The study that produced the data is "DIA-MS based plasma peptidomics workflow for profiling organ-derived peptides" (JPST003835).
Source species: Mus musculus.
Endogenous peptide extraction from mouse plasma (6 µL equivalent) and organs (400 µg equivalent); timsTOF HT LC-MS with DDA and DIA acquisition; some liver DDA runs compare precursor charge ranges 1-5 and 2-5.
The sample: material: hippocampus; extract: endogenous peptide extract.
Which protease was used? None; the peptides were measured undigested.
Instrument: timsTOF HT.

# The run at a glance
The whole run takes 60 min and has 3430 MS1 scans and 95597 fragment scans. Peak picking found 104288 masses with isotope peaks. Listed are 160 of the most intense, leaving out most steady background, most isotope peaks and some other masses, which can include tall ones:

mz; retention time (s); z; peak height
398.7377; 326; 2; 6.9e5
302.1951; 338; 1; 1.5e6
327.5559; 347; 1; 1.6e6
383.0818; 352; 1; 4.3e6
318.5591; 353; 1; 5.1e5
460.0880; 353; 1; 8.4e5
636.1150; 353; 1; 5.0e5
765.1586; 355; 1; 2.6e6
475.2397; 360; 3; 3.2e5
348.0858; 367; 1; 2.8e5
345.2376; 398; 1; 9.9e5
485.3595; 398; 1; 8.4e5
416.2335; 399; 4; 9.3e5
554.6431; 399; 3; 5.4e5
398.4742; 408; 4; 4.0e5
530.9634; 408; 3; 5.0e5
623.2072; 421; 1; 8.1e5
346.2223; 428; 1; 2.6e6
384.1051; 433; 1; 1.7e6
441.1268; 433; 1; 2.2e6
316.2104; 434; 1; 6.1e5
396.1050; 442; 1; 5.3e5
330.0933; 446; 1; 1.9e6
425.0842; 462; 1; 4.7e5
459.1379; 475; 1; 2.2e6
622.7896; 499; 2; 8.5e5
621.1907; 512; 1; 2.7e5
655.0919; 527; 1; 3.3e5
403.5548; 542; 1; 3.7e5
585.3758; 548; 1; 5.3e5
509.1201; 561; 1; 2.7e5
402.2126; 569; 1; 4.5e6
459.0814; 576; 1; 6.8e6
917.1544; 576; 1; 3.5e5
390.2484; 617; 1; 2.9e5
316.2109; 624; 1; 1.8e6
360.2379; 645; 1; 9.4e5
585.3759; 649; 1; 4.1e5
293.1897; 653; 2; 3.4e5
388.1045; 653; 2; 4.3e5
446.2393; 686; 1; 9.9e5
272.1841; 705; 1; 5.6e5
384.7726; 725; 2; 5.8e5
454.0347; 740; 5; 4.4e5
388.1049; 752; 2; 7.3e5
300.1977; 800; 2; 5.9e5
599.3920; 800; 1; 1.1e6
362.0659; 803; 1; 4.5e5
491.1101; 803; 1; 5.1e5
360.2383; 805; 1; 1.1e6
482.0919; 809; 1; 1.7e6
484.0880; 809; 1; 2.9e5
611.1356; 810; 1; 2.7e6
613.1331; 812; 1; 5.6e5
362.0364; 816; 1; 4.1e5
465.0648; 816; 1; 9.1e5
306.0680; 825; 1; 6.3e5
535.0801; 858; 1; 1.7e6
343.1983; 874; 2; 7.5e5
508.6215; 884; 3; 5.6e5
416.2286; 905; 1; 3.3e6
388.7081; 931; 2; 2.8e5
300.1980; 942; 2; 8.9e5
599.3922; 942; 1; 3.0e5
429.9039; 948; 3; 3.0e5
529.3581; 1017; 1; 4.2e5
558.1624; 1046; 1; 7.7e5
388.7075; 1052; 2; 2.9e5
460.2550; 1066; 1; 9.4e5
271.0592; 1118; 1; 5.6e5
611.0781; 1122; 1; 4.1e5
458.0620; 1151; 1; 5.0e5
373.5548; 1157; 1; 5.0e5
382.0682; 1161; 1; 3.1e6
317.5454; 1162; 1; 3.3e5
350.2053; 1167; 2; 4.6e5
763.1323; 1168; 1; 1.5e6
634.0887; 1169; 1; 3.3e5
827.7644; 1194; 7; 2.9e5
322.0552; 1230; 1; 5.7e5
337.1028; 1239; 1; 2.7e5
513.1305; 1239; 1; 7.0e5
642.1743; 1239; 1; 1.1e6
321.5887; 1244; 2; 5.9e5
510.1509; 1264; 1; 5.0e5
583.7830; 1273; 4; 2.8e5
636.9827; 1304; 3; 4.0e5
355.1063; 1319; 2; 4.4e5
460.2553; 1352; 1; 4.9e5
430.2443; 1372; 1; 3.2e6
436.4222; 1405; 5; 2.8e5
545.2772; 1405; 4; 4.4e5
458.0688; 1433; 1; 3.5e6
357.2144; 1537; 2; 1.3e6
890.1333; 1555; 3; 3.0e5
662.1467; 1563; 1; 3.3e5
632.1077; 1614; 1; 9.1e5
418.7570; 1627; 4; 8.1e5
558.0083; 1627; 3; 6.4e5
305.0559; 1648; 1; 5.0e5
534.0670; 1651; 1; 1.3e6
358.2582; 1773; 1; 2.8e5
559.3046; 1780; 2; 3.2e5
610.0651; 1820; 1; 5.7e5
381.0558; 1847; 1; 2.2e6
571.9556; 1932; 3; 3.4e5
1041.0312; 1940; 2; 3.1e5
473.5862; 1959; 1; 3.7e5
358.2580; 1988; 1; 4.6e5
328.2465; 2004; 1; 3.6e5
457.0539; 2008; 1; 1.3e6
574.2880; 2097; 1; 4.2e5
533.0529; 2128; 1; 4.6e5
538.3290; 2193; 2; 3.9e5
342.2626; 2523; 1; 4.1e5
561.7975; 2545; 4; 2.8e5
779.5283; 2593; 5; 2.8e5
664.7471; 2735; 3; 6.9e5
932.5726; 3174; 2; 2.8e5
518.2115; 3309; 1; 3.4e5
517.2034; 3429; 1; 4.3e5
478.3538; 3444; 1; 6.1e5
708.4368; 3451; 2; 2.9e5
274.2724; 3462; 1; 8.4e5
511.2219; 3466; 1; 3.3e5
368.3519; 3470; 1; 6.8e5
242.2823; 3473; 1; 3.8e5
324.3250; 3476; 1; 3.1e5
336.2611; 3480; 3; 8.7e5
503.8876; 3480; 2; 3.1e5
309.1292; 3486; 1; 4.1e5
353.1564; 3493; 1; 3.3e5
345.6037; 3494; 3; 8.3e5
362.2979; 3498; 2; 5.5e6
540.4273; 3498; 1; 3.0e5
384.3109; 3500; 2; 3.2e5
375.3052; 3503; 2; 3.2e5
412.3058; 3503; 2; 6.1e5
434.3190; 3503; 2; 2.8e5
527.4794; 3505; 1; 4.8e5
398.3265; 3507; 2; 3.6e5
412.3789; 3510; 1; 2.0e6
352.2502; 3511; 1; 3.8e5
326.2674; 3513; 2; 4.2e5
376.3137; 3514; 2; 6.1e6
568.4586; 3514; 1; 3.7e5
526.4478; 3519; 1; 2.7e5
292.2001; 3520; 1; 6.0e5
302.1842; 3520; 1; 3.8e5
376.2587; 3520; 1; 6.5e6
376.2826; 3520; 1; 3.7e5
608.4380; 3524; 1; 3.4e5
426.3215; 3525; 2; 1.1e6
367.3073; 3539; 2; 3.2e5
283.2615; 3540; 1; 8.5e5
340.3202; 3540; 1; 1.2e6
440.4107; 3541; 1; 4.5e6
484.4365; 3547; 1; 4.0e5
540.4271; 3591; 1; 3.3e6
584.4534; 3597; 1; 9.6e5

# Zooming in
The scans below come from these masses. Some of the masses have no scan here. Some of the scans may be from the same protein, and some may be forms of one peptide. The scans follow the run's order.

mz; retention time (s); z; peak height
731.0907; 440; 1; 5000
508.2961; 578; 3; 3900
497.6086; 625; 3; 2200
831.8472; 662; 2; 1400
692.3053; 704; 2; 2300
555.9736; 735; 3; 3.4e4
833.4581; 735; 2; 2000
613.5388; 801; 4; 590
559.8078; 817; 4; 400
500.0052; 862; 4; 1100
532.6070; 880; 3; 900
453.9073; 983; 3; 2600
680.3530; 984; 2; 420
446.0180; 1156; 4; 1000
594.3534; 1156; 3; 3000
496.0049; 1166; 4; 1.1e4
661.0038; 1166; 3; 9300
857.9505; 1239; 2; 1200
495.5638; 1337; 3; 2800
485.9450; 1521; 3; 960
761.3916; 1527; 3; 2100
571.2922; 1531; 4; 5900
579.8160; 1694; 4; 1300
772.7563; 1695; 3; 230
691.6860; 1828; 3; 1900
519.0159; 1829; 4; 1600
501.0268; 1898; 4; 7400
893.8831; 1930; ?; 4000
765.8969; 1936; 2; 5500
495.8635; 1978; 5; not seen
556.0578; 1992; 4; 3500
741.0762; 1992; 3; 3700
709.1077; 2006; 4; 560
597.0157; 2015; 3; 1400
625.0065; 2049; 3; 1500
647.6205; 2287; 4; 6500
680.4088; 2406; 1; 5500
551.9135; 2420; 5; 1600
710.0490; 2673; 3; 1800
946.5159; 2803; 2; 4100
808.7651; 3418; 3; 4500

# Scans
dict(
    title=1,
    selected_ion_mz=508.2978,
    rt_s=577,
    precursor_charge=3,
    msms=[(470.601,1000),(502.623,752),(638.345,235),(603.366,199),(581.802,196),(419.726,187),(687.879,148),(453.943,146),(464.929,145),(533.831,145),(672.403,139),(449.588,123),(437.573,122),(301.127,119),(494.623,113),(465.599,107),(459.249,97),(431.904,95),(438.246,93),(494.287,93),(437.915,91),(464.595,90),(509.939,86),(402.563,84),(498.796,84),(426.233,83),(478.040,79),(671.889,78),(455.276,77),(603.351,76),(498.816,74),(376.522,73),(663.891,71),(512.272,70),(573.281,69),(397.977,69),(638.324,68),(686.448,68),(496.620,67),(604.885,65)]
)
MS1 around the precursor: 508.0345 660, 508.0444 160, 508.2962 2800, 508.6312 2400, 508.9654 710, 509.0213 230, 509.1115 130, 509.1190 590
Peak annotations: 533.83: y10^2, 453.94: y12^3, 301.13: b2, 419.73: b7^2, 512.27: b9^2, 603.37: y11-NH3^2, 671.89: y12-NH3^2, 581.80: b10-NH3^2, 638.35: b11-NH3^2, 687.88: b12-NH3^2, 502.62: p-NH3^3
Likeliest peptide: YHRAPGRGQRLVL, 50%
From: Probable proline--tRNA ligase, mitochondrial (Pars2, Q8CFI5), if the peptide is right

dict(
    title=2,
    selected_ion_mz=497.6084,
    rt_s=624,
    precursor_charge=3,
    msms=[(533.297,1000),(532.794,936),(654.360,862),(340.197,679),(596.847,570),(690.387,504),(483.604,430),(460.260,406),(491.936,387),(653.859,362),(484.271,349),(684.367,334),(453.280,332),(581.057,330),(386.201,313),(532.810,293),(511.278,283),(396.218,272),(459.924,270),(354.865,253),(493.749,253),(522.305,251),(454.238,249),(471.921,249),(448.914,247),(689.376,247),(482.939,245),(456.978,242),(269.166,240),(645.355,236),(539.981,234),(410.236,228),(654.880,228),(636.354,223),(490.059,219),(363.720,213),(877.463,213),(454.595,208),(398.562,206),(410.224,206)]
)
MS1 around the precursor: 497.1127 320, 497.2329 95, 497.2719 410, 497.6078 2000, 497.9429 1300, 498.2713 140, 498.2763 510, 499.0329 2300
Peak annotations: 269.17: y2, 340.20: y3, 453.28: y4, 654.36: y6, 484.27: y9^2, 532.79: y10^2, 596.85: y11^2, 653.86: y12^2, 689.38: y13^2, 459.92: y13^3, 522.31: y5-H2O, 636.35: y6-H2O, 645.36: y12-NH3^2, 410.22: b8-H2O^2, 491.94: p-NH3^3, 386.20: int(NSLA), 460.26: y13^3 M+1, 533.30: y10^2 M+1
Likeliest peptide: [Acetyl]-AANKPKGQNSLALH, 99%
From: Ras-related protein Ral-A (Rala, P63321)

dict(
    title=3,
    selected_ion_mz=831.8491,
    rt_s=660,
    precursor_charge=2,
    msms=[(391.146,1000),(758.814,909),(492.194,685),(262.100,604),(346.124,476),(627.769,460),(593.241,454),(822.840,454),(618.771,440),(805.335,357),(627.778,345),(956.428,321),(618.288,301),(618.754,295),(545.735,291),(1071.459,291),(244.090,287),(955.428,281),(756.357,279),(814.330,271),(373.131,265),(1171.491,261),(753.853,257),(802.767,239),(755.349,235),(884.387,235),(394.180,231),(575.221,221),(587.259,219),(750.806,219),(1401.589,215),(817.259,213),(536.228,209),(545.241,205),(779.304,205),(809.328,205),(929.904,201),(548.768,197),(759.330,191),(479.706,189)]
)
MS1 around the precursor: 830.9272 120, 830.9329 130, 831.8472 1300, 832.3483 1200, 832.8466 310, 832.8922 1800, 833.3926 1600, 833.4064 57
Peak annotations: 262.10: y2, 391.15: y3, 492.19: y4, 593.24: y5, 779.30: y7, 618.29: b5, 755.35: b6, 884.39: b7, 955.43: b8, 1171.49: b10, 1401.59: b12, 758.81: b13^2, 244.09: y2-H2O, 373.13: y3-H2O, 627.77: b11-H2O^2, 822.84: p-H2O^2, 346.12: int(TED), 956.43: b8 M+1
Likeliest peptide: FDNQIHEADTTEDQ, 99%
From: Sodium/potassium-transporting ATPase subunit alpha-3 (Atp1a3, Q6PIC6) (or a close relative)

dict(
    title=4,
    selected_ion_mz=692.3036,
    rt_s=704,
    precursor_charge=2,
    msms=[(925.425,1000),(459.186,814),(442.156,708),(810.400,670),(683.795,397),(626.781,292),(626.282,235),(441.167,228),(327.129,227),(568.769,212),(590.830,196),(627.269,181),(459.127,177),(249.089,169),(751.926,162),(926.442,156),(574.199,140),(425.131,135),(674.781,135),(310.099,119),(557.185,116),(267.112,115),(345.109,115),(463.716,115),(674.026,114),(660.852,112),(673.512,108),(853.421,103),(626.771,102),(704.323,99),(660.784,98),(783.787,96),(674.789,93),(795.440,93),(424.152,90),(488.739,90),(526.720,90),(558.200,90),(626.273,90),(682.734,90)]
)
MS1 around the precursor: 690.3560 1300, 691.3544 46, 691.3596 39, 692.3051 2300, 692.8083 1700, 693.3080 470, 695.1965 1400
Peak annotations: 459.19: y4, 574.20: y5, 810.40: b7, 925.43: b8, 568.77: b10^2, 626.28: b11^2, 345.11: y3-NH3, 441.17: y4-H2O, 442.16: y4-NH3, 557.19: y5-NH3, 683.80: p-NH3^2, 267.11: int(HE), 327.13: int(DPN), 626.78: b11^2 M+1
Likeliest peptide: LSIHETEDPNDN, 90%
From: Sodium/potassium-transporting ATPase subunit alpha-3 (Atp1a3, Q6PIC6)

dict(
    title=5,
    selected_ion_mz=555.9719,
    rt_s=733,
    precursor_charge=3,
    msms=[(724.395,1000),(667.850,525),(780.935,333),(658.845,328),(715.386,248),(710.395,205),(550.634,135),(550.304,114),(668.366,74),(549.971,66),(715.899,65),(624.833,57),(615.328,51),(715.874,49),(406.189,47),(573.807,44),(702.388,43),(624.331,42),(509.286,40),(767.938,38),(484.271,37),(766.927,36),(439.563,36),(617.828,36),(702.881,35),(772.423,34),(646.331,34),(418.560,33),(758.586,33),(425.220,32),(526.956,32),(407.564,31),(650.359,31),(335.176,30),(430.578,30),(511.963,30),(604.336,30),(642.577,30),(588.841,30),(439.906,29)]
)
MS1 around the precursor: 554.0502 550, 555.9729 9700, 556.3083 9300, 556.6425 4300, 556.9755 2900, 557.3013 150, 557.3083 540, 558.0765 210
Peak annotations: 573.81: b11^2, 624.33: b12^2, 667.85: b13^2, 724.40: b14^2, 780.94: b15^2, 615.33: b12-H2O^2, 658.85: b13-H2O^2, 715.39: b14-H2O^2, 715.87: b14-NH3^2, 772.42: b15-NH3^2, 549.97: p-H2O^3, 550.30: p-NH3^3, 550.63: p-NH3^3 M+1, 624.83: b12^2 M+1
Likeliest peptide: AGPHIKRGNNTTSLLS, 90%
From: Cytochrome b-c1 complex subunit 2, mitochondrial (Uqcrc2, Q9DB77)

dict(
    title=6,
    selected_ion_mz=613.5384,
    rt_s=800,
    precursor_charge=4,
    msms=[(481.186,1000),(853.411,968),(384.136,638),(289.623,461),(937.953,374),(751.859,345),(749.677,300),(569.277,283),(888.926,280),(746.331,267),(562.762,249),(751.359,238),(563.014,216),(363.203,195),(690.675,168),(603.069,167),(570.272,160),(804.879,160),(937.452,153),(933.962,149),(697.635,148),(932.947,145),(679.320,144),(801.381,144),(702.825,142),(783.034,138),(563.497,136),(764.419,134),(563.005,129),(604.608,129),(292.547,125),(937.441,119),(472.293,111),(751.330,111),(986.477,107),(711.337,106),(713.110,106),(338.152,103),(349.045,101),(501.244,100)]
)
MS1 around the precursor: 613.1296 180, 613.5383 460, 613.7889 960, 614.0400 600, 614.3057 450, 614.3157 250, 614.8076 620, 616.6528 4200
Peak annotations: 804.88: y14^2, 853.41: y15^2, 569.28: y15^3, 888.93: y16^2, 937.45: y17^2, 384.14: b3, 481.19: b4, 289.62: b5^2, 338.15: b6^2, 746.33: b7, 711.34: b19^3, 749.68: b20^3, 363.20: int(PPPA)
Likeliest peptide: HMDPPPAPMQDRSPSPRHPDVS, 90%
From: Microtubule-associated protein 1B (Map1b, P14873)

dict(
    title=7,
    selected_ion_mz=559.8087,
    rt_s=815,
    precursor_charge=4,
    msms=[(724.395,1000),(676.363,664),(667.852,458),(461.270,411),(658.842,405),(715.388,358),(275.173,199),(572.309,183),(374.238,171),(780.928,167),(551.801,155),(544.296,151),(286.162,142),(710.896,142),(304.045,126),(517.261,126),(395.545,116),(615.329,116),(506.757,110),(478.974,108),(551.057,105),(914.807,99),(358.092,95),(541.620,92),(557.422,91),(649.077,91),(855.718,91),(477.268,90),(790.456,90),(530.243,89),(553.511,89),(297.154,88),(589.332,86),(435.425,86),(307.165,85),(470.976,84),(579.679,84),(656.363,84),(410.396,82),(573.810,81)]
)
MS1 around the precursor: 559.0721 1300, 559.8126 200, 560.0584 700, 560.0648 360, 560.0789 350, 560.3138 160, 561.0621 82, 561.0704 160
Compared with scan 5, the neutral mass is about 570.31 Da heavier. Shared peaks include that scan's b11^2, b13^2, b14^2 and b15^2.
Peak annotations: 275.17: y3, 374.24: y4, 461.27: y5, 589.33: y6, 676.36: y7, 573.81: b11^2, 667.85: b13^2, 724.40: b14^2, 780.93: b15^2, 572.31: y6-NH3, 286.16: y6-H2O^2, 615.33: b12-H2O^2, 658.84: b13-H2O^2, 715.39: b14-H2O^2
Likeliest peptide: AGPHIKRGNNTTSLLSQSVAKG, 90%
From: Cytochrome b-c1 complex subunit 2, mitochondrial (Uqcrc2, Q9DB77)

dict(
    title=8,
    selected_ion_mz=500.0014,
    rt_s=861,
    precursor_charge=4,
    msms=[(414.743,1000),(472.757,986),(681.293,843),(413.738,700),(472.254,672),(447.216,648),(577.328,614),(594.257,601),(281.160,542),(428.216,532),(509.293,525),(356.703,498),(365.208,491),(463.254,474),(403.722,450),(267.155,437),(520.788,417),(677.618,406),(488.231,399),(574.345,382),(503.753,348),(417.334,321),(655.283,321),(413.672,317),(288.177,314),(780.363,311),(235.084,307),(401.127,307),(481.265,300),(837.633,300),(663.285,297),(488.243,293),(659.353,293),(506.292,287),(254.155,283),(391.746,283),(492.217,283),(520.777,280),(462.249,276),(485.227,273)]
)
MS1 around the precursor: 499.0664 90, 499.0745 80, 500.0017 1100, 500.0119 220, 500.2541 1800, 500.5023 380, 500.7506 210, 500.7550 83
Peak annotations: 447.22: y4, 594.26: y5, 681.29: y6, 488.23: b4, 365.21: b6^2, 414.74: b7^2, 472.25: b8^2, 520.79: b9^2, 577.33: b10^2, 663.29: y6-H2O, 413.67: y7-H2O^2, 356.70: b6-NH3^2, 463.25: b8-H2O^2
Likeliest peptide: HVHNKLVDPLYSM[Oxidation]KEGN, 99%
From: Glucosamine-6-phosphate deaminase 2 (Gnpda2, Q9CRC9)

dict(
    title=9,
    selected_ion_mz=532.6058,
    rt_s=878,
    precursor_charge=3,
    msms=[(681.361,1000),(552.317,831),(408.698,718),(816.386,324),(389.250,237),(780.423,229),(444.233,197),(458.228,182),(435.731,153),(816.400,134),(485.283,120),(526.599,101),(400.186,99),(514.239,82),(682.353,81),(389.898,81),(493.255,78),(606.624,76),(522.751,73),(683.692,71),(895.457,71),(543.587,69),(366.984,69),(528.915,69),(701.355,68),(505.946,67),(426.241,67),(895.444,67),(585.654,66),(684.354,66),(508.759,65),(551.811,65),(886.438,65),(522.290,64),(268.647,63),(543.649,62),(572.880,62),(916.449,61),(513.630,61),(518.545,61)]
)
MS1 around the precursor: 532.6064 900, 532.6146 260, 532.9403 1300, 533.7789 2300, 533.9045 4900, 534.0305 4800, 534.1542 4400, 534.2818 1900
Peak annotations: 389.25: y3, 552.32: y4, 681.36: y5, 780.42: y6, 895.46: y7, 485.28: b4, 701.36: b6, 816.39: b7, 408.70: b7^2, 458.23: b8^2, 522.75: b9^2, 400.19: b7-NH3^2, 514.24: b9-NH3^2, 526.60: p-H2O^3
Likeliest peptide: [Acetyl]-SRKASEDVEYTLR, 99%
From: Proton myo-inositol cotransporter (Slc2a13, Q3UHK1)

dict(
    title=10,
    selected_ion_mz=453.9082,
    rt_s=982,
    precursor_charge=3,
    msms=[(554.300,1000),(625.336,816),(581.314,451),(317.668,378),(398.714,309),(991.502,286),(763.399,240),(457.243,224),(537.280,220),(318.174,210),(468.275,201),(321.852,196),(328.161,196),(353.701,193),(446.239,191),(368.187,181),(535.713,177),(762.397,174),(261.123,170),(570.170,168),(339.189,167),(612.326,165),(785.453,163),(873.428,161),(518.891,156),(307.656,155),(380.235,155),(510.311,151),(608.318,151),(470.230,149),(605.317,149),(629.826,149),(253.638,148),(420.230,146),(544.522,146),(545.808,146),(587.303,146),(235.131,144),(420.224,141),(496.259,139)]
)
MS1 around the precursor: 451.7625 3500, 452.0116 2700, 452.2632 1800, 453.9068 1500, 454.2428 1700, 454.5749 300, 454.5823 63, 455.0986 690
Peak annotations: 457.24: y3, 554.30: y4, 625.34: y5, 762.40: y6, 991.50: y8, 496.26: y8^2, 581.31: y10^2, 629.83: y11^2, 420.22: y11^3, 368.19: b7^2, 537.28: y4-NH3, 608.32: y5-NH3, 873.43: y7-NH3, 261.12: int(PY)
Likeliest peptide: TPAVTQHAPYFK, 99%
From: Thioredoxin-dependent peroxide reductase, mitochondrial (Prdx3, P20108)

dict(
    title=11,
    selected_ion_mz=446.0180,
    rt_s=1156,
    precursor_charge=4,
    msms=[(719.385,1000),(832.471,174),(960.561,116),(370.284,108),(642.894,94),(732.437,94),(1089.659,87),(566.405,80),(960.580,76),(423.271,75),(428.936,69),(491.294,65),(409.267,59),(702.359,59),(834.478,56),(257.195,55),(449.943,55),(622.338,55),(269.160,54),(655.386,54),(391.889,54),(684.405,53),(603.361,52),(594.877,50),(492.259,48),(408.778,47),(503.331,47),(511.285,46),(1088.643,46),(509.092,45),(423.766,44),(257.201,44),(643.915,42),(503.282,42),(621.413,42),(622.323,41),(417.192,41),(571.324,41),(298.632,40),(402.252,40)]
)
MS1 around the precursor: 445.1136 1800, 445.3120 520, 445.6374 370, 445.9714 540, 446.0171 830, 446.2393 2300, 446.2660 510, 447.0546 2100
Peak annotations: 622.34: y5, 719.39: y6, 832.47: y7, 960.56: y8, 1088.64: y9, 642.89: y11^2, 428.94: y11^3, 702.36: y6-NH3, 370.28: int(KKI), 566.41: int(PVKKI), 621.41: int(PAPVKK)
Likeliest peptide: SLQPAPVKKIPNRYLG, 90%
From: Xaa-Pro aminopeptidase 3 (Xpnpep3, B7ZMP1)

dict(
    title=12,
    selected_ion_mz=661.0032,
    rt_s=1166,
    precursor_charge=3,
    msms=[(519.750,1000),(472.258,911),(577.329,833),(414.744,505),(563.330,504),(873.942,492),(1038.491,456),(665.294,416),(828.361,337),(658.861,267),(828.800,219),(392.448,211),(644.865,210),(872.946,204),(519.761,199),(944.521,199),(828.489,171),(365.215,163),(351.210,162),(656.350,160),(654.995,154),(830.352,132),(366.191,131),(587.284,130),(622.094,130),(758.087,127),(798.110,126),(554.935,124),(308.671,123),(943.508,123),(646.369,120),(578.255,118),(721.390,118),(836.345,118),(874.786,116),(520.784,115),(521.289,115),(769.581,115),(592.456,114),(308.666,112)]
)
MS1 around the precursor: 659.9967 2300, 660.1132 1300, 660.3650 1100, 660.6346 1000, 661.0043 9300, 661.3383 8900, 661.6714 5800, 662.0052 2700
Relative to scan 8, this peptide measures about 15.99 Da lighter. Shared peaks include scan 8's b6^2, b7^2, b8^2, b9^2 and b10^2. Moved by the same mass: scan 8's y5 to 578.26, y6 to 665.29.
Peak annotations: 578.26: y5, 665.29: y6, 828.36: y7, 1038.49: y9, 519.75: y9^2, 872.95: y15^2, 308.67: b5^2, 365.22: b6^2, 828.49: b7, 414.74: b7^2, 943.51: b8, 472.26: b8^2, 520.78: b9^2, 577.33: b10^2, 658.86: b11^2, 655.00: p-H2O^3, 521.29: b9^2 M+1
Likeliest peptide: HVHNKLVDPLYSMKEGN, 99%
From: Glucosamine-6-phosphate deaminase 2 (Gnpda2, Q9CRC9)

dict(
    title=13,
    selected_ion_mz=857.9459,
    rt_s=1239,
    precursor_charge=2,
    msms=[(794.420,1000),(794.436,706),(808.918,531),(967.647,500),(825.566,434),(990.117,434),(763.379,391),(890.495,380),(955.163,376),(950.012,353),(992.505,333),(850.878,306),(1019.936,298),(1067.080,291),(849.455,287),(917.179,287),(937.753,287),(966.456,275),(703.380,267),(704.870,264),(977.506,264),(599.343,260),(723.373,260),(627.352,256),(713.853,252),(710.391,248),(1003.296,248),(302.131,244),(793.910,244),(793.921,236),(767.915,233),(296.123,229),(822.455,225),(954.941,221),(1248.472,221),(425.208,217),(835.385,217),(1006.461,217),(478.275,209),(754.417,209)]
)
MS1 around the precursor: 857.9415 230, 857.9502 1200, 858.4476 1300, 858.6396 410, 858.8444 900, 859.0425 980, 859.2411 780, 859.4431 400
Peak annotations: 296.12: y2, 992.51: y9, 793.92: y15^2, 425.21: b5, 723.37: b8, 822.46: b9, 710.39: b15^2
Likeliest peptide: GAPAQGQLVARPSSVNY, 90%
From: Syntenin-1 (Sdcbp, O08992)

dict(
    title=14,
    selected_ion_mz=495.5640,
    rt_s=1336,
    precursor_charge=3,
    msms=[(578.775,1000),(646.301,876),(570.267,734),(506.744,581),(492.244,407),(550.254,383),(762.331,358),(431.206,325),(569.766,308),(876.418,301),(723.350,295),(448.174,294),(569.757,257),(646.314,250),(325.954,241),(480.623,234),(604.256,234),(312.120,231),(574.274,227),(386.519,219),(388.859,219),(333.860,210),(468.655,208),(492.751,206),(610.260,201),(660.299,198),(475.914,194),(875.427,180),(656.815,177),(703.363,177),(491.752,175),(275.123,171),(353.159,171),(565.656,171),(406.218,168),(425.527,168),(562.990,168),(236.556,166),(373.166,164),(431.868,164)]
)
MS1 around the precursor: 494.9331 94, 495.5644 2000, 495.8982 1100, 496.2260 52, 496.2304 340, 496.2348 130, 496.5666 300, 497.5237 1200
Peak annotations: 610.26: y5, 723.35: y6, 448.17: b3, 762.33: b6, 875.43: b7, 506.74: b8^2, 550.25: b9^2, 578.78: b10^2, 660.30: b11^2, 569.77: b10-H2O^2, 570.27: b10-NH3^2, 353.16: int(HQS)
Likeliest peptide: [Acetyl]-MHHQSVLHSGYF, 99%
From: Delta-aminolevulinic acid dehydratase (Alad, P10518)

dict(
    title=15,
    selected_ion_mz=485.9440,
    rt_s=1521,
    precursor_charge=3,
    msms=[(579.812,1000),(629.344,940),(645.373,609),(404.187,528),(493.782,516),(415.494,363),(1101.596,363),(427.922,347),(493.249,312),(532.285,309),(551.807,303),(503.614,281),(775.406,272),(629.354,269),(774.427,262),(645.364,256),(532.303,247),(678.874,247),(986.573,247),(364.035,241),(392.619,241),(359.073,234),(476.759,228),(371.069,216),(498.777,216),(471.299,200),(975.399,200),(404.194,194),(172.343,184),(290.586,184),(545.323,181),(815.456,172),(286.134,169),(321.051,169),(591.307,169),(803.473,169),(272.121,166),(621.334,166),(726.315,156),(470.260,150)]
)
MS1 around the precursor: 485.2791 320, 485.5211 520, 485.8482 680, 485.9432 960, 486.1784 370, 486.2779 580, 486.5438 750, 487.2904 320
Peak annotations: 404.19: y4, 532.29: y5, 645.36: y6, 986.57: y9, 493.78: y9^2, 1101.60: y10, 579.81: y11^2, 629.34: y12^2, 678.87: y13^2, 470.26: b5
Likeliest peptide: VVVGDLVEIKGGDR, 99%
From: Sodium/potassium-transporting ATPase subunit alpha-3 (Atp1a3, Q6PIC6)

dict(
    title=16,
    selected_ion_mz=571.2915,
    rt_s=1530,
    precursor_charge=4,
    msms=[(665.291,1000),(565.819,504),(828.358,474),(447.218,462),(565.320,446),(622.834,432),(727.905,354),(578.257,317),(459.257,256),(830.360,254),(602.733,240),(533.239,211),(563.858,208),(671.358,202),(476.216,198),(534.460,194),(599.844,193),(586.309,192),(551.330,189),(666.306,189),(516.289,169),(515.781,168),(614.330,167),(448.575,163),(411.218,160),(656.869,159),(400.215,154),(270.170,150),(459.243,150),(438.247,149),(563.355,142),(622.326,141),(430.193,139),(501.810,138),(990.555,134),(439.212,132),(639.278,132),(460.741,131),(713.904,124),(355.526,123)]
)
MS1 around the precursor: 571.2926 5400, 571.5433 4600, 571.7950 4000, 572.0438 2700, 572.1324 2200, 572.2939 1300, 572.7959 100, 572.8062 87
Relative to scan 12, this peptide measures about 301.15 Da heavier. Shared peaks include that scan's y5, y6 and y7. Moved by the same mass, divided by the ion's charge: scan 12's b5^2 to 459.24 (b8^2 here), b6^2 to 515.78 (b9^2 here), b7^2 to 565.32 (b10^2 here), b8^2 to 622.83 (b11^2 here), b9^2 to 671.36 (b12^2 here).
Peak annotations: 447.22: y4, 578.26: y5, 665.29: y6, 828.36: y7, 439.21: b4, 459.24: b8^2, 515.78: b9^2, 565.32: b10^2, 622.83: b11^2, 671.36: b12^2, 727.91: b13^2, 430.19: y4-NH3, 411.22: a4, 476.22: int(SMKE), 565.82: b10^2 M+1
Likeliest peptide: GLMHVHNKLVDPLYSMKEGN, 99%
From: Glucosamine-6-phosphate deaminase 2 (Gnpda2, Q9CRC9)

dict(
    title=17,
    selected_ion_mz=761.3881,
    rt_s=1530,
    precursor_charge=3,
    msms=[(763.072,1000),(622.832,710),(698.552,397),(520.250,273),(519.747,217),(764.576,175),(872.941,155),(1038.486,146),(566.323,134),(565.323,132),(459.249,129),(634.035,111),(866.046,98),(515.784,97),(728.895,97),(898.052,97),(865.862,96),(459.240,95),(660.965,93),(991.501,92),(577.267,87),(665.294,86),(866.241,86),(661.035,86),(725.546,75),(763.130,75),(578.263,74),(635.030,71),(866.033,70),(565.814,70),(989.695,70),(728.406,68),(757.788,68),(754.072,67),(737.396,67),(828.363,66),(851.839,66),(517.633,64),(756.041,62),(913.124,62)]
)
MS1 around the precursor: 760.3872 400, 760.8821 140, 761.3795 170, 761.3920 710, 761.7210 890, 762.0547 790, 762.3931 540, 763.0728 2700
Same neutral mass as scan 16, in a different charge state and at about the same time. The peaks in common include scan 16's b8^2, b9^2, b10^2, b11^2, y5, y6 and y7.
Peak annotations: 578.26: y5, 665.29: y6, 828.36: y7, 1038.49: y9, 519.75: y9^2, 577.27: y10^2, 872.94: y15^2, 459.24: b8^2, 515.78: b9^2, 565.32: b10^2, 622.83: b11^2, 520.25: y9^2 M+1
Likeliest peptide: GLMHVHNKLVDPLYSMKEGN, 90%
From: Glucosamine-6-phosphate deaminase 2 (Gnpda2, Q9CRC9)

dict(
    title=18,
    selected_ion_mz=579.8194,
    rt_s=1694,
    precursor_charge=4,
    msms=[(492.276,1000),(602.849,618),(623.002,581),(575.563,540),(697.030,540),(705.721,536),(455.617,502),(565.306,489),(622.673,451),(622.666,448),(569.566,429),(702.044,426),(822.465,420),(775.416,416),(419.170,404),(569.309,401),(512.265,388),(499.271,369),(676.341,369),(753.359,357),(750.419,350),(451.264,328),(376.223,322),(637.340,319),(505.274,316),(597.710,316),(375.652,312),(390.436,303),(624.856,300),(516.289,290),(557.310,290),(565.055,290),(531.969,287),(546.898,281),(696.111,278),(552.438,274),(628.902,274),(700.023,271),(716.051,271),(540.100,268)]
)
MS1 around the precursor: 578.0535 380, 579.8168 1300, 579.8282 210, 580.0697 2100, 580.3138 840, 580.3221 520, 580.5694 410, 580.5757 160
Peak annotations: 451.26: y3, 637.34: y5, 750.42: y6, 602.85: y10^2, 702.04: y17^3, 492.28: b8^2, 499.27: b12^3, 622.67: b16^3, 775.42: b13-NH3^2, 575.56: p-NH3^4, 623.00: b16^3 M+1
Likeliest peptide: VLSQRQRDELNRAIADYLR, 90%
From: Platelet-activating factor acetylhydrolase IB subunit beta (Pafah1b1, P63005)

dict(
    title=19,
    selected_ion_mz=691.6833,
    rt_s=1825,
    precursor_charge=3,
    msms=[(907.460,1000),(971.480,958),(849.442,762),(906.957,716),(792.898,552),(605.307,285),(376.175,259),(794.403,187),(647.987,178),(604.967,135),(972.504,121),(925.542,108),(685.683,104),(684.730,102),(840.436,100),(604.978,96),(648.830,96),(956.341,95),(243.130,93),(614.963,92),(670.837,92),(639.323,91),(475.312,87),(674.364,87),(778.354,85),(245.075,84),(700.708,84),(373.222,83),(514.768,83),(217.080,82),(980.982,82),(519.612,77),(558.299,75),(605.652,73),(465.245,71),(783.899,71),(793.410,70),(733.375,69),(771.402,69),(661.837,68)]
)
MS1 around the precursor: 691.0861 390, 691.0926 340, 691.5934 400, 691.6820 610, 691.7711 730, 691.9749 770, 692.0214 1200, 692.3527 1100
Peak annotations: 376.18: y3, 733.38: y6, 971.48: y8, 674.36: b7, 670.84: b14^2, 792.90: b16^2, 849.44: b17^2, 906.96: b18^2, 243.13: y2-H2O, 514.77: b11-NH3^2, 661.84: b14-H2O^2, 783.90: b16-H2O^2, 840.44: b17-H2O^2, 685.68: p-H2O^3, 217.08: int(DE-CO), 245.08: int(DE), 907.46: b18^2 M+1
Likeliest peptide: GKKSMAASGNLGHTPFLDEL, 90%
From: Cytochrome b-c1 complex subunit 2, mitochondrial (Uqcrc2, Q9DB77)

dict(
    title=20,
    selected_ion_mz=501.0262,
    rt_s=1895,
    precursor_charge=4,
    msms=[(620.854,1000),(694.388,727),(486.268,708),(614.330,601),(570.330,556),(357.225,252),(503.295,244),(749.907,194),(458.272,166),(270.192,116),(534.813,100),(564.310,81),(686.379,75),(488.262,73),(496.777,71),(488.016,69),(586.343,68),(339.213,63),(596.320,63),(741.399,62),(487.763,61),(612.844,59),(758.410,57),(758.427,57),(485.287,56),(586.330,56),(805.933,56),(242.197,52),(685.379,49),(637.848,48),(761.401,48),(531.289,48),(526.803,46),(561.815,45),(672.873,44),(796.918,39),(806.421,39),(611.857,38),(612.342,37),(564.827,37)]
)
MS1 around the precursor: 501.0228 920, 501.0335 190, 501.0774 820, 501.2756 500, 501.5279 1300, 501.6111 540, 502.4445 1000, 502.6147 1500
Peak annotations: 534.81: y8^2, 570.33: y9^2, 620.85: y10^2, 694.39: y11^2, 758.41: y12^2, 270.19: b2, 357.23: b3, 486.27: b4, 614.33: b5, 761.40: b6, 561.82: y9-NH3^2, 611.86: y10-H2O^2, 612.34: y10-NH3^2, 685.38: y11-H2O^2, 749.91: y12-NH3^2, 339.21: b3-H2O, 596.32: b5-H2O, 242.20: a2, 458.27: a4, 586.33: a5, 496.78: p-NH3^4
Likeliest peptide: RISEQFTAMFRRKAFL, 90%
From: Tubulin beta-4A chain (Tubb4a, Q9D6F9) (or a close relative)

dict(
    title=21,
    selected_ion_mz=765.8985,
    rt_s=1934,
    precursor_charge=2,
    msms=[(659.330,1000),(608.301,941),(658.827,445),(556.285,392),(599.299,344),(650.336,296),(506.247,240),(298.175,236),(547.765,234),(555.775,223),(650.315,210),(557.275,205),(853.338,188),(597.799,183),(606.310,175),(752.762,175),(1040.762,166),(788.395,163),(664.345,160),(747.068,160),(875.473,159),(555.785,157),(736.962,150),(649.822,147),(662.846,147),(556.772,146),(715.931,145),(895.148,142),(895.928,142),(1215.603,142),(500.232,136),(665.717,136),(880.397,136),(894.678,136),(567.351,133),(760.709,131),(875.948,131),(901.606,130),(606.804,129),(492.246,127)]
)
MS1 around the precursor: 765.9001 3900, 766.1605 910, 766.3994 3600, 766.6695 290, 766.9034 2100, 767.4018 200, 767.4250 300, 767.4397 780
Peak annotations: 1215.60: y11, 608.30: y11^2, 658.83: y12^2, 599.30: y11-H2O^2, 649.82: y12-H2O^2, 650.32: y12-NH3^2, 298.18: b3-H2O, 659.33: b6-H2O
Likeliest peptide: LTTPTYGDLNHLVS, 60%
From: Tubulin beta-4A chain (Tubb4a, Q9D6F9) (or a close relative), if the peptide is right

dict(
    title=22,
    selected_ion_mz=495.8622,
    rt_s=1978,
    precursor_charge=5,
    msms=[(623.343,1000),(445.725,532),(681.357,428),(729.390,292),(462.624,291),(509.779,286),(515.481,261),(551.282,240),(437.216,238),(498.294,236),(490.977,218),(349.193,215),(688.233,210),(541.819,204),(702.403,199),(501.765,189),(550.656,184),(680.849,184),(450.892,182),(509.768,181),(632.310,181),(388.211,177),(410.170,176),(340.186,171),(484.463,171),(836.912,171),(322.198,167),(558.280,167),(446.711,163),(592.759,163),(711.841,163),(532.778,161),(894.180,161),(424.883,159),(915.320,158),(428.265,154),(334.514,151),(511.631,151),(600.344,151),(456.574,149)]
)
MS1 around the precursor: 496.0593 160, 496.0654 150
Peak annotations: 498.29: y7^2, 541.82: y8^2, 623.34: y9^2, 680.85: y10^2, 729.39: y11^2, 388.21: b6^2, 445.73: b7^2, 509.78: b8^2, 340.19: b8^3, 702.40: y5-NH3, 437.22: b7-NH3^2
Likeliest peptide: RSLRFDDKPDYSYLRQLFR, 90%
From: Casein kinase I isoform epsilon (Csnk1e, Q9JMK2) (or a close relative)

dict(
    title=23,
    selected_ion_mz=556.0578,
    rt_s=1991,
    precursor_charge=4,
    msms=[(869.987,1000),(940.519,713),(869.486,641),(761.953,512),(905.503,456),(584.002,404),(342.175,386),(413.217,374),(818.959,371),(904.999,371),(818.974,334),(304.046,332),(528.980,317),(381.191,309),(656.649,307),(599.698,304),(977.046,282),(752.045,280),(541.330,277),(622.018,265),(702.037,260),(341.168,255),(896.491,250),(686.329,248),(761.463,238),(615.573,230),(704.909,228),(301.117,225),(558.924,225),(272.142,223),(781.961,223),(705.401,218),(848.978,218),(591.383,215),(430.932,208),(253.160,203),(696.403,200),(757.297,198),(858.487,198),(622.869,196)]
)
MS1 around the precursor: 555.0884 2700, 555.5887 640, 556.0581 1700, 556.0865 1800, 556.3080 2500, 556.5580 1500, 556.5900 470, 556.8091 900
Peak annotations: 704.91: y12^2, 761.46: y13^2, 818.96: y14^2, 869.49: y15^2, 905.00: y16^2, 940.52: y17^2, 342.18: b5, 413.22: b6, 696.40: y12-NH3^2, 896.49: y16-NH3^2, 869.99: y15^2 M+1, 905.50: y16^2 M+1
Likeliest peptide: AAAGAAATDLEVVRGKRSALFF, 90%
From: GPI-anchor transamidase component PIGS (Pigs, Q6PD26)

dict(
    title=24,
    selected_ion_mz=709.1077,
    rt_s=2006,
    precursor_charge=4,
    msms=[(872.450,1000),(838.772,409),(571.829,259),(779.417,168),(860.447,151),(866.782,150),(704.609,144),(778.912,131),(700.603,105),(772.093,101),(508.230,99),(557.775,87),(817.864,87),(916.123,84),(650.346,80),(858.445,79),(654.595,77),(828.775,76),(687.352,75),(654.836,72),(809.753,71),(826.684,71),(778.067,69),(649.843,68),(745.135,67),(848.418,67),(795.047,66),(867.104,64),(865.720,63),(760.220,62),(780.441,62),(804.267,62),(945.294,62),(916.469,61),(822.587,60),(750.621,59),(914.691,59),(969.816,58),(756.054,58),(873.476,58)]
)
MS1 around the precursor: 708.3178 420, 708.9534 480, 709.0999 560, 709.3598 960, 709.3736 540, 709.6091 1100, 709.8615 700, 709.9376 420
Peak annotations: 571.83: y9^2, 778.91: y13^2, 860.45: y14^2, 809.75: y20^3, 838.77: y21^3, 872.45: y22^3, 916.12: y23^3, 687.35: y23^4, 508.23: b9^2, 557.78: b10^2, 704.61: p-H2O^4, 779.42: y13^2 M+1
Likeliest peptide: SMTSDSLRHVYGELDLQIQRRPTM, 90%
From: Coagulation factor XIII A chain (F13a1, Q8BH61)

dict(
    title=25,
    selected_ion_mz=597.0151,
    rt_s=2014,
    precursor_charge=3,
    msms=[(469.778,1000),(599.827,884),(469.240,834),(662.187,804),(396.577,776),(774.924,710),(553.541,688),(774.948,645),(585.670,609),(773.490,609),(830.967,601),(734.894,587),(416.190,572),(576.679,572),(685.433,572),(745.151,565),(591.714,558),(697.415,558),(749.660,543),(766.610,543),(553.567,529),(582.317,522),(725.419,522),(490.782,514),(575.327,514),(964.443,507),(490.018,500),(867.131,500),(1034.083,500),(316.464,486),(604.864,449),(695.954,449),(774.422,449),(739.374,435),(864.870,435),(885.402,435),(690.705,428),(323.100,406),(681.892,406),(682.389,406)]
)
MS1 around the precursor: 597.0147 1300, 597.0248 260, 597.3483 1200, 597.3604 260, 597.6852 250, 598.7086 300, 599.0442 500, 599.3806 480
Peak annotations: 469.24: y4, 582.32: y5, 774.42: y15^2, 830.97: y16^2, 682.39: b7, 490.78: b10^2, 725.42: b14^2, 774.92: y15^2 M+1
Likeliest peptide: KIGPASQGLQKVLEALH, 90%
From: Carbonic anhydrase 2 (Ca2, P00920)

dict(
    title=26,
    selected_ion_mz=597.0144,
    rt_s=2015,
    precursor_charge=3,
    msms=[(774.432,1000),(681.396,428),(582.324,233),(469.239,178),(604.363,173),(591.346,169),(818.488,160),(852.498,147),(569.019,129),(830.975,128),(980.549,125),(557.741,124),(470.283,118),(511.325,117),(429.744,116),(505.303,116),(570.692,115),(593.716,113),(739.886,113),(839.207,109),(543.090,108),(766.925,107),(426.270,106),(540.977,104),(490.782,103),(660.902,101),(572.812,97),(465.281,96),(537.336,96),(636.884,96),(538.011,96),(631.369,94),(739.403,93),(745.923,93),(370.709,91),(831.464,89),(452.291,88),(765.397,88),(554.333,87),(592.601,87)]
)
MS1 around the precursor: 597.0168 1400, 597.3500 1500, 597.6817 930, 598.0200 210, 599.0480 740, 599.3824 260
The same precursor as scan 25 and at about the same time. The peaks in common include that scan's b10^2, y4, y5, y15^2 and y16^2.
Peak annotations: 469.24: y4, 582.32: y5, 681.40: y6, 745.92: y14^2, 774.43: y15^2, 830.98: y16^2, 554.33: b6, 739.40: b8, 852.50: b9, 980.55: b10, 490.78: b10^2, 604.36: b12^2, 660.90: b13^2, 591.35: p-NH3^3
Likeliest peptide: KIGPASQGLQKVLEALH, 99%
From: Carbonic anhydrase 2 (Ca2, P00920)

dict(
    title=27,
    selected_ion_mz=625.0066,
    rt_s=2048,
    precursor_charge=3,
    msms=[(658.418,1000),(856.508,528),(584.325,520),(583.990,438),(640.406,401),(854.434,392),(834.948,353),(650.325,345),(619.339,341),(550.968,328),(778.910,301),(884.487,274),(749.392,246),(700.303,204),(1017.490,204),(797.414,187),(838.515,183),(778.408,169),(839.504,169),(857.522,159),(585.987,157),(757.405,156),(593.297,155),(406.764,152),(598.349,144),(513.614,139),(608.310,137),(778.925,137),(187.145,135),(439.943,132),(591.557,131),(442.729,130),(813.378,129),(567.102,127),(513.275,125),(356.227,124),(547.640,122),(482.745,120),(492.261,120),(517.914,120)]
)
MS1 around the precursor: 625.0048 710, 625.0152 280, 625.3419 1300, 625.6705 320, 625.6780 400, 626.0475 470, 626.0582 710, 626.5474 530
Peak annotations: 797.41: y7, 854.43: y8, 1017.49: y9, 608.31: y11^2, 658.42: b6, 856.51: b8, 778.41: b14^2, 834.95: b15^2, 884.49: b16^2, 650.33: y12-NH3^2, 640.41: b6-H2O, 838.52: b8-H2O, 187.15: a2, 619.34: p-NH3^3, 778.91: b14^2 M+1
Likeliest peptide: TLKLTTPTYGDLNHLVS, 90%
From: Tubulin beta-4A chain (Tubb4a, Q9D6F9) (or a close relative)

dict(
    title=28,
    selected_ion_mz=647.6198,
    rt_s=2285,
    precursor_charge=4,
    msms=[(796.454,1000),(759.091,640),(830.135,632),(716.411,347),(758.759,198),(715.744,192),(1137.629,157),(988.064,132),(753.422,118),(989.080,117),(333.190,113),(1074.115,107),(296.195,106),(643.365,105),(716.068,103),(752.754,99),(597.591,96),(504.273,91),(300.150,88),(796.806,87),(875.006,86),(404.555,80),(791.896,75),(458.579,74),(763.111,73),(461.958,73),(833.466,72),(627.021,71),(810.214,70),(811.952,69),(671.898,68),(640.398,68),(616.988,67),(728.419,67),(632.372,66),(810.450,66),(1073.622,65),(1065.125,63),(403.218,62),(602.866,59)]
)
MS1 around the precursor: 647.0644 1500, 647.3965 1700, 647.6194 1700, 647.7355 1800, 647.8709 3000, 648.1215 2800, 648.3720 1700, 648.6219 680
Peak annotations: 333.19: y2, 602.87: y9^2, 810.45: y12^2, 988.06: y15^2, 715.74: y17^3, 1137.63: y18^2, 758.76: y18^3, 796.45: y19^3, 597.59: y19^4, 830.14: y20^3, 296.20: b3-H2O, 643.37: p-NH3^4
Likeliest peptide: VTLEGINLKFMHNQFLKLKKW, 90%
From: MAP kinase-activating death domain protein (Madd, Q80U28)

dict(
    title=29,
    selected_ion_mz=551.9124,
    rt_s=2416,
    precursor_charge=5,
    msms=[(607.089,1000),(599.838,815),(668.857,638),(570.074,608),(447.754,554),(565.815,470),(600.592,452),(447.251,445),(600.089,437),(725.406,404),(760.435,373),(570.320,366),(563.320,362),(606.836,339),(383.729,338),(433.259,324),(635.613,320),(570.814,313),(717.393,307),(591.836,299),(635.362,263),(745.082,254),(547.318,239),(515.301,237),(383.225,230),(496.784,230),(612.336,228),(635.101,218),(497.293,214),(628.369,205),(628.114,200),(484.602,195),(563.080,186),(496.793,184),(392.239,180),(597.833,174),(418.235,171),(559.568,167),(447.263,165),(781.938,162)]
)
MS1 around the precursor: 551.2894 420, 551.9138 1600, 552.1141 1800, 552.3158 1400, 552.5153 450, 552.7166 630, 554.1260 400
Peak annotations: 717.39: y6, 383.23: b6^2, 447.25: b7^2, 496.79: b8^2, 547.32: b9^2, 668.86: b11^2, 725.41: b12^2, 781.94: b13^2, 497.29: b8^2 M+1
Likeliest peptide: RRPNLQQVTENLIKKYGTHFLLS, 90%
From: BMP/retinoic acid-inducible neural-specific protein 2 (Brinp2, Q6DFY8)

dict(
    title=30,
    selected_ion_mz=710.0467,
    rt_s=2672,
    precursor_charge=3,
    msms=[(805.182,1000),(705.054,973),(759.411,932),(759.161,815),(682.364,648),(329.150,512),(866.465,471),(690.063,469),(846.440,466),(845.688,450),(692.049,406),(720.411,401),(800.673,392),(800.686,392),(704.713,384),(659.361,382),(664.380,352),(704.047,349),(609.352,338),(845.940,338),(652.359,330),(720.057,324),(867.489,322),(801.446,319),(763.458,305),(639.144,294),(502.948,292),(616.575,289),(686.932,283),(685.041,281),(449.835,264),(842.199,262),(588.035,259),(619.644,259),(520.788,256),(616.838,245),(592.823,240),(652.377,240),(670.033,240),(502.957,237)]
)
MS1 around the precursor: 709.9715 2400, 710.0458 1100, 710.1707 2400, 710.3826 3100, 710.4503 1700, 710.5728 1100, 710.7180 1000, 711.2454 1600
Peak annotations: 664.38: y6, 866.47: y8, 609.35: y16^3, 682.36: b11^2, 704.05: p-H2O^3
Likeliest peptide: [Acetyl]-MEQLLRAQLHTTTLRAFG, 50%
From: Fructosamine-3-kinase (Fn3k, Q9ER35), if the peptide is right

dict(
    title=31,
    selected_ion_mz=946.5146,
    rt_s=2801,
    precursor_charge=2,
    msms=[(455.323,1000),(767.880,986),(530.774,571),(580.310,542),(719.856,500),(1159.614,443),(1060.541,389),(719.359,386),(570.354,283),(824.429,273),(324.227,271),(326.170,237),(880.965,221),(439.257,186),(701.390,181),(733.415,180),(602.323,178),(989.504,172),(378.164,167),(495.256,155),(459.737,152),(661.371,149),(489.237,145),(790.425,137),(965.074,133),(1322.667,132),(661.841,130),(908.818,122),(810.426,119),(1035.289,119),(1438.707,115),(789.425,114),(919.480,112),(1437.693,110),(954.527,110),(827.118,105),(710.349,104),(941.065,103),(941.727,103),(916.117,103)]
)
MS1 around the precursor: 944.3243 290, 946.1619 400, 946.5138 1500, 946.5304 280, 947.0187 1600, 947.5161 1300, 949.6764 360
Peak annotations: 455.32: y4, 570.35: y5, 733.42: y6, 661.37: b5, 789.43: b6, 989.50: b8, 495.26: b8^2, 1060.54: b9, 530.77: b9^2, 1159.61: b10, 580.31: b10^2, 1322.67: b11, 661.84: b11^2, 1437.69: b12, 719.36: b12^2, 767.88: b13^2, 824.43: b14^2, 880.97: b15^2, 710.35: b12-H2O^2, 324.23: int(PLL), 326.17: int(DPL), 378.16: int(VYD), 439.26: int(DPLL), 489.24: int(YDPL), 719.86: b12^2 M+1, 1438.71: b12 M+1
Likeliest peptide: RYLEVQEAAVYDPLLL, 99%
From: Corticotropin-releasing factor-binding protein (Crhbp, Q60571)

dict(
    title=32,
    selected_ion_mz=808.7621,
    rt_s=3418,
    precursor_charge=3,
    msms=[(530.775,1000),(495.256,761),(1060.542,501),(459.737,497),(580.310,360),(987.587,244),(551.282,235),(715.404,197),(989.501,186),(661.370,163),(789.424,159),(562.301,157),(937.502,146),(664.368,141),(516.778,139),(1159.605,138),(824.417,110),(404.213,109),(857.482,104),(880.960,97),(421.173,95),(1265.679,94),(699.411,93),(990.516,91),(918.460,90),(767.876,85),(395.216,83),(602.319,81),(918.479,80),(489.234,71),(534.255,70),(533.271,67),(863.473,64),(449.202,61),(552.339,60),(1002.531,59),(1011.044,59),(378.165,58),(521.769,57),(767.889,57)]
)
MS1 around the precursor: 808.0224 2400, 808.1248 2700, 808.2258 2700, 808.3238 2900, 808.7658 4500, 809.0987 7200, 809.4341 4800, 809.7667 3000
Relative to scan 31, the neutral mass is about 532.25 Da heavier. Shared peaks include that scan's b8^2, b9, b9^2, b10, b10^2, b13^2, b14^2 and b15^2. Moved by the same mass: that scan's y4 to 987.59 (y9 here), y6 to 1265.68 (y11 here).
Peak annotations: 404.21: y4, 551.28: y5, 664.37: y6, 987.59: y9, 1265.68: y11, 562.30: b4, 661.37: b5, 789.42: b6, 395.22: b6^2, 918.46: b7, 459.74: b7^2, 989.50: b8, 495.26: b8^2, 1060.54: b9, 530.78: b9^2, 1159.61: b10, 580.31: b10^2, 767.88: b13^2, 824.42: b14^2, 880.96: b15^2, 937.50: b16^2, 1011.04: b17^2, 533.27: y5-H2O, 534.26: y5-NH3, 521.77: b9-H2O^2, 1002.53: b17-NH3^2, 378.17: int(VYD), 449.20: int(AVYD), 489.23: int(YDPL)
Likeliest peptide: RYLEVQEAAVYDPLLLFSANL, 99%
From: Corticotropin-releasing factor-binding protein (Crhbp, Q60571)

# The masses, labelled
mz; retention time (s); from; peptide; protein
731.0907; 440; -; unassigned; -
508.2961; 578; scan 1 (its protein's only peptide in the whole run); YHRAPGRGQRLVL (uncertain); Pars2, if the peptide is right (rests on one peptide)
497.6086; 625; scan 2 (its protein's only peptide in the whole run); [Acetyl]-AANKPKGQNSLALH; Rala (rests on one peptide)
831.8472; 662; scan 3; FDNQIHEADTTEDQ; Atp1a3 (or a close relative)
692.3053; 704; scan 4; LSIHETEDPNDN; Atp1a3
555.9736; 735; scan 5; AGPHIKRGNNTTSLLS; Uqcrc2
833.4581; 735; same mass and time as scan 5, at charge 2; AGPHIKRGNNTTSLLS; Uqcrc2
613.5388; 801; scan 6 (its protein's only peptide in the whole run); HMDPPPAPMQDRSPSPRHPDVS; Map1b (rests on one peptide)
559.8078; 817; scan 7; AGPHIKRGNNTTSLLSQSVAKG; Uqcrc2
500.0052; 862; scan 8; HVHNKLVDPLYSM[Oxidation]KEGN; Gnpda2
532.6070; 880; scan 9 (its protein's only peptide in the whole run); [Acetyl]-SRKASEDVEYTLR; Slc2a13 (rests on one peptide)
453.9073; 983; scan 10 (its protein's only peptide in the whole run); TPAVTQHAPYFK; Prdx3 (rests on one peptide)
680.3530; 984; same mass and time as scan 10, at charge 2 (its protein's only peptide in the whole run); TPAVTQHAPYFK; Prdx3 (rests on one peptide)
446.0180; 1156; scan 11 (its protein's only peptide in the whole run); SLQPAPVKKIPNRYLG; Xpnpep3 (rests on one peptide)
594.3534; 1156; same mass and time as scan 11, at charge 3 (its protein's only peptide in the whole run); SLQPAPVKKIPNRYLG; Xpnpep3 (rests on one peptide)
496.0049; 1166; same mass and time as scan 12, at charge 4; HVHNKLVDPLYSMKEGN; Gnpda2
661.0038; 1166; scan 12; HVHNKLVDPLYSMKEGN; Gnpda2
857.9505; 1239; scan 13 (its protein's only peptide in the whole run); GAPAQGQLVARPSSVNY; Sdcbp (rests on one peptide)
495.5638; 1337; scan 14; [Acetyl]-MHHQSVLHSGYF; Alad
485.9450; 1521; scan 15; VVVGDLVEIKGGDR; Atp1a3
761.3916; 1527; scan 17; GLMHVHNKLVDPLYSMKEGN; Gnpda2
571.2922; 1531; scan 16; GLMHVHNKLVDPLYSMKEGN; Gnpda2
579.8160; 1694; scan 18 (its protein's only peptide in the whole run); VLSQRQRDELNRAIADYLR; Pafah1b1 (rests on one peptide)
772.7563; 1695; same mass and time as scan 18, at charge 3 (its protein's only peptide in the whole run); VLSQRQRDELNRAIADYLR; Pafah1b1 (rests on one peptide)
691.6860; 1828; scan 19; GKKSMAASGNLGHTPFLDEL; Uqcrc2
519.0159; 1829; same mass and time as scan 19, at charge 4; GKKSMAASGNLGHTPFLDEL; Uqcrc2
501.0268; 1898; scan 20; RISEQFTAMFRRKAFL; Tubb4a (or a close relative)
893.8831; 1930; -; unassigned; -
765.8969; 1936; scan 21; LTTPTYGDLNHLVS (uncertain); Tubb4a (or a close relative), if the peptide is right
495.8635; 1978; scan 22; RSLRFDDKPDYSYLRQLFR; Csnk1e (or a close relative)
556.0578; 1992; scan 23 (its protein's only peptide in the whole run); AAAGAAATDLEVVRGKRSALFF; Pigs (rests on one peptide)
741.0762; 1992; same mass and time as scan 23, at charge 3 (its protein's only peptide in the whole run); AAAGAAATDLEVVRGKRSALFF; Pigs (rests on one peptide)
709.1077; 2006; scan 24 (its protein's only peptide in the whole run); SMTSDSLRHVYGELDLQIQRRPTM; F13a1 (rests on one peptide)
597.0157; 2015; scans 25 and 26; KIGPASQGLQKVLEALH; Ca2
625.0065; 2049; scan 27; TLKLTTPTYGDLNHLVS; Tubb4a (or a close relative)
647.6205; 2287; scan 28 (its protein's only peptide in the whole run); VTLEGINLKFMHNQFLKLKKW; Madd (rests on one peptide)
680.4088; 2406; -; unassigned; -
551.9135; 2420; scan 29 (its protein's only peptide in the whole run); RRPNLQQVTENLIKKYGTHFLLS; Brinp2 (rests on one peptide)
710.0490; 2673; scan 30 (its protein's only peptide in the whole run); [Acetyl]-MEQLLRAQLHTTTLRAFG (only a guess); Fn3k, if the peptide is right (rests on one peptide)
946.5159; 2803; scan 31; RYLEVQEAAVYDPLLL; Crhbp
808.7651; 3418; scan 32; RYLEVQEAAVYDPLLLFSANL; Crhbp

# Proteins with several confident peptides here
- Scans 3, 4 and 15: 3 peptides of Sodium/potassium-transporting ATPase subunit alpha-3 (Atp1a3, Q6PIC6). These scans cover residues 175-188, 383-396 and 480-491 of its 1013 residues. 1 of the peptides could also come from a close relative.
- Scans 5, 7 and 19: 3 peptides of Cytochrome b-c1 complex subunit 2, mitochondrial (Uqcrc2, Q9DB77). These scans cover residues 295-316 and 434-453 of its 453 residues.
- Scans 8, 12, 16 and 17: 2 peptides of Glucosamine-6-phosphate deaminase 2 (Gnpda2, Q9CRC9). These scans cover residues 257-276 of its 276 residues.
- Scans 20 and 27: 2 peptides of Tubulin beta-4A chain (Tubb4a, Q9D6F9). These scans cover residues 214-230 and 380-395 of its 444 residues. Each could also come from a close relative. Scan 21 may belong here too.
- Scans 31 and 32: 2 peptides of Corticotropin-releasing factor-binding protein (Crhbp, Q60571). These scans cover residues 24-44 of its 322 residues.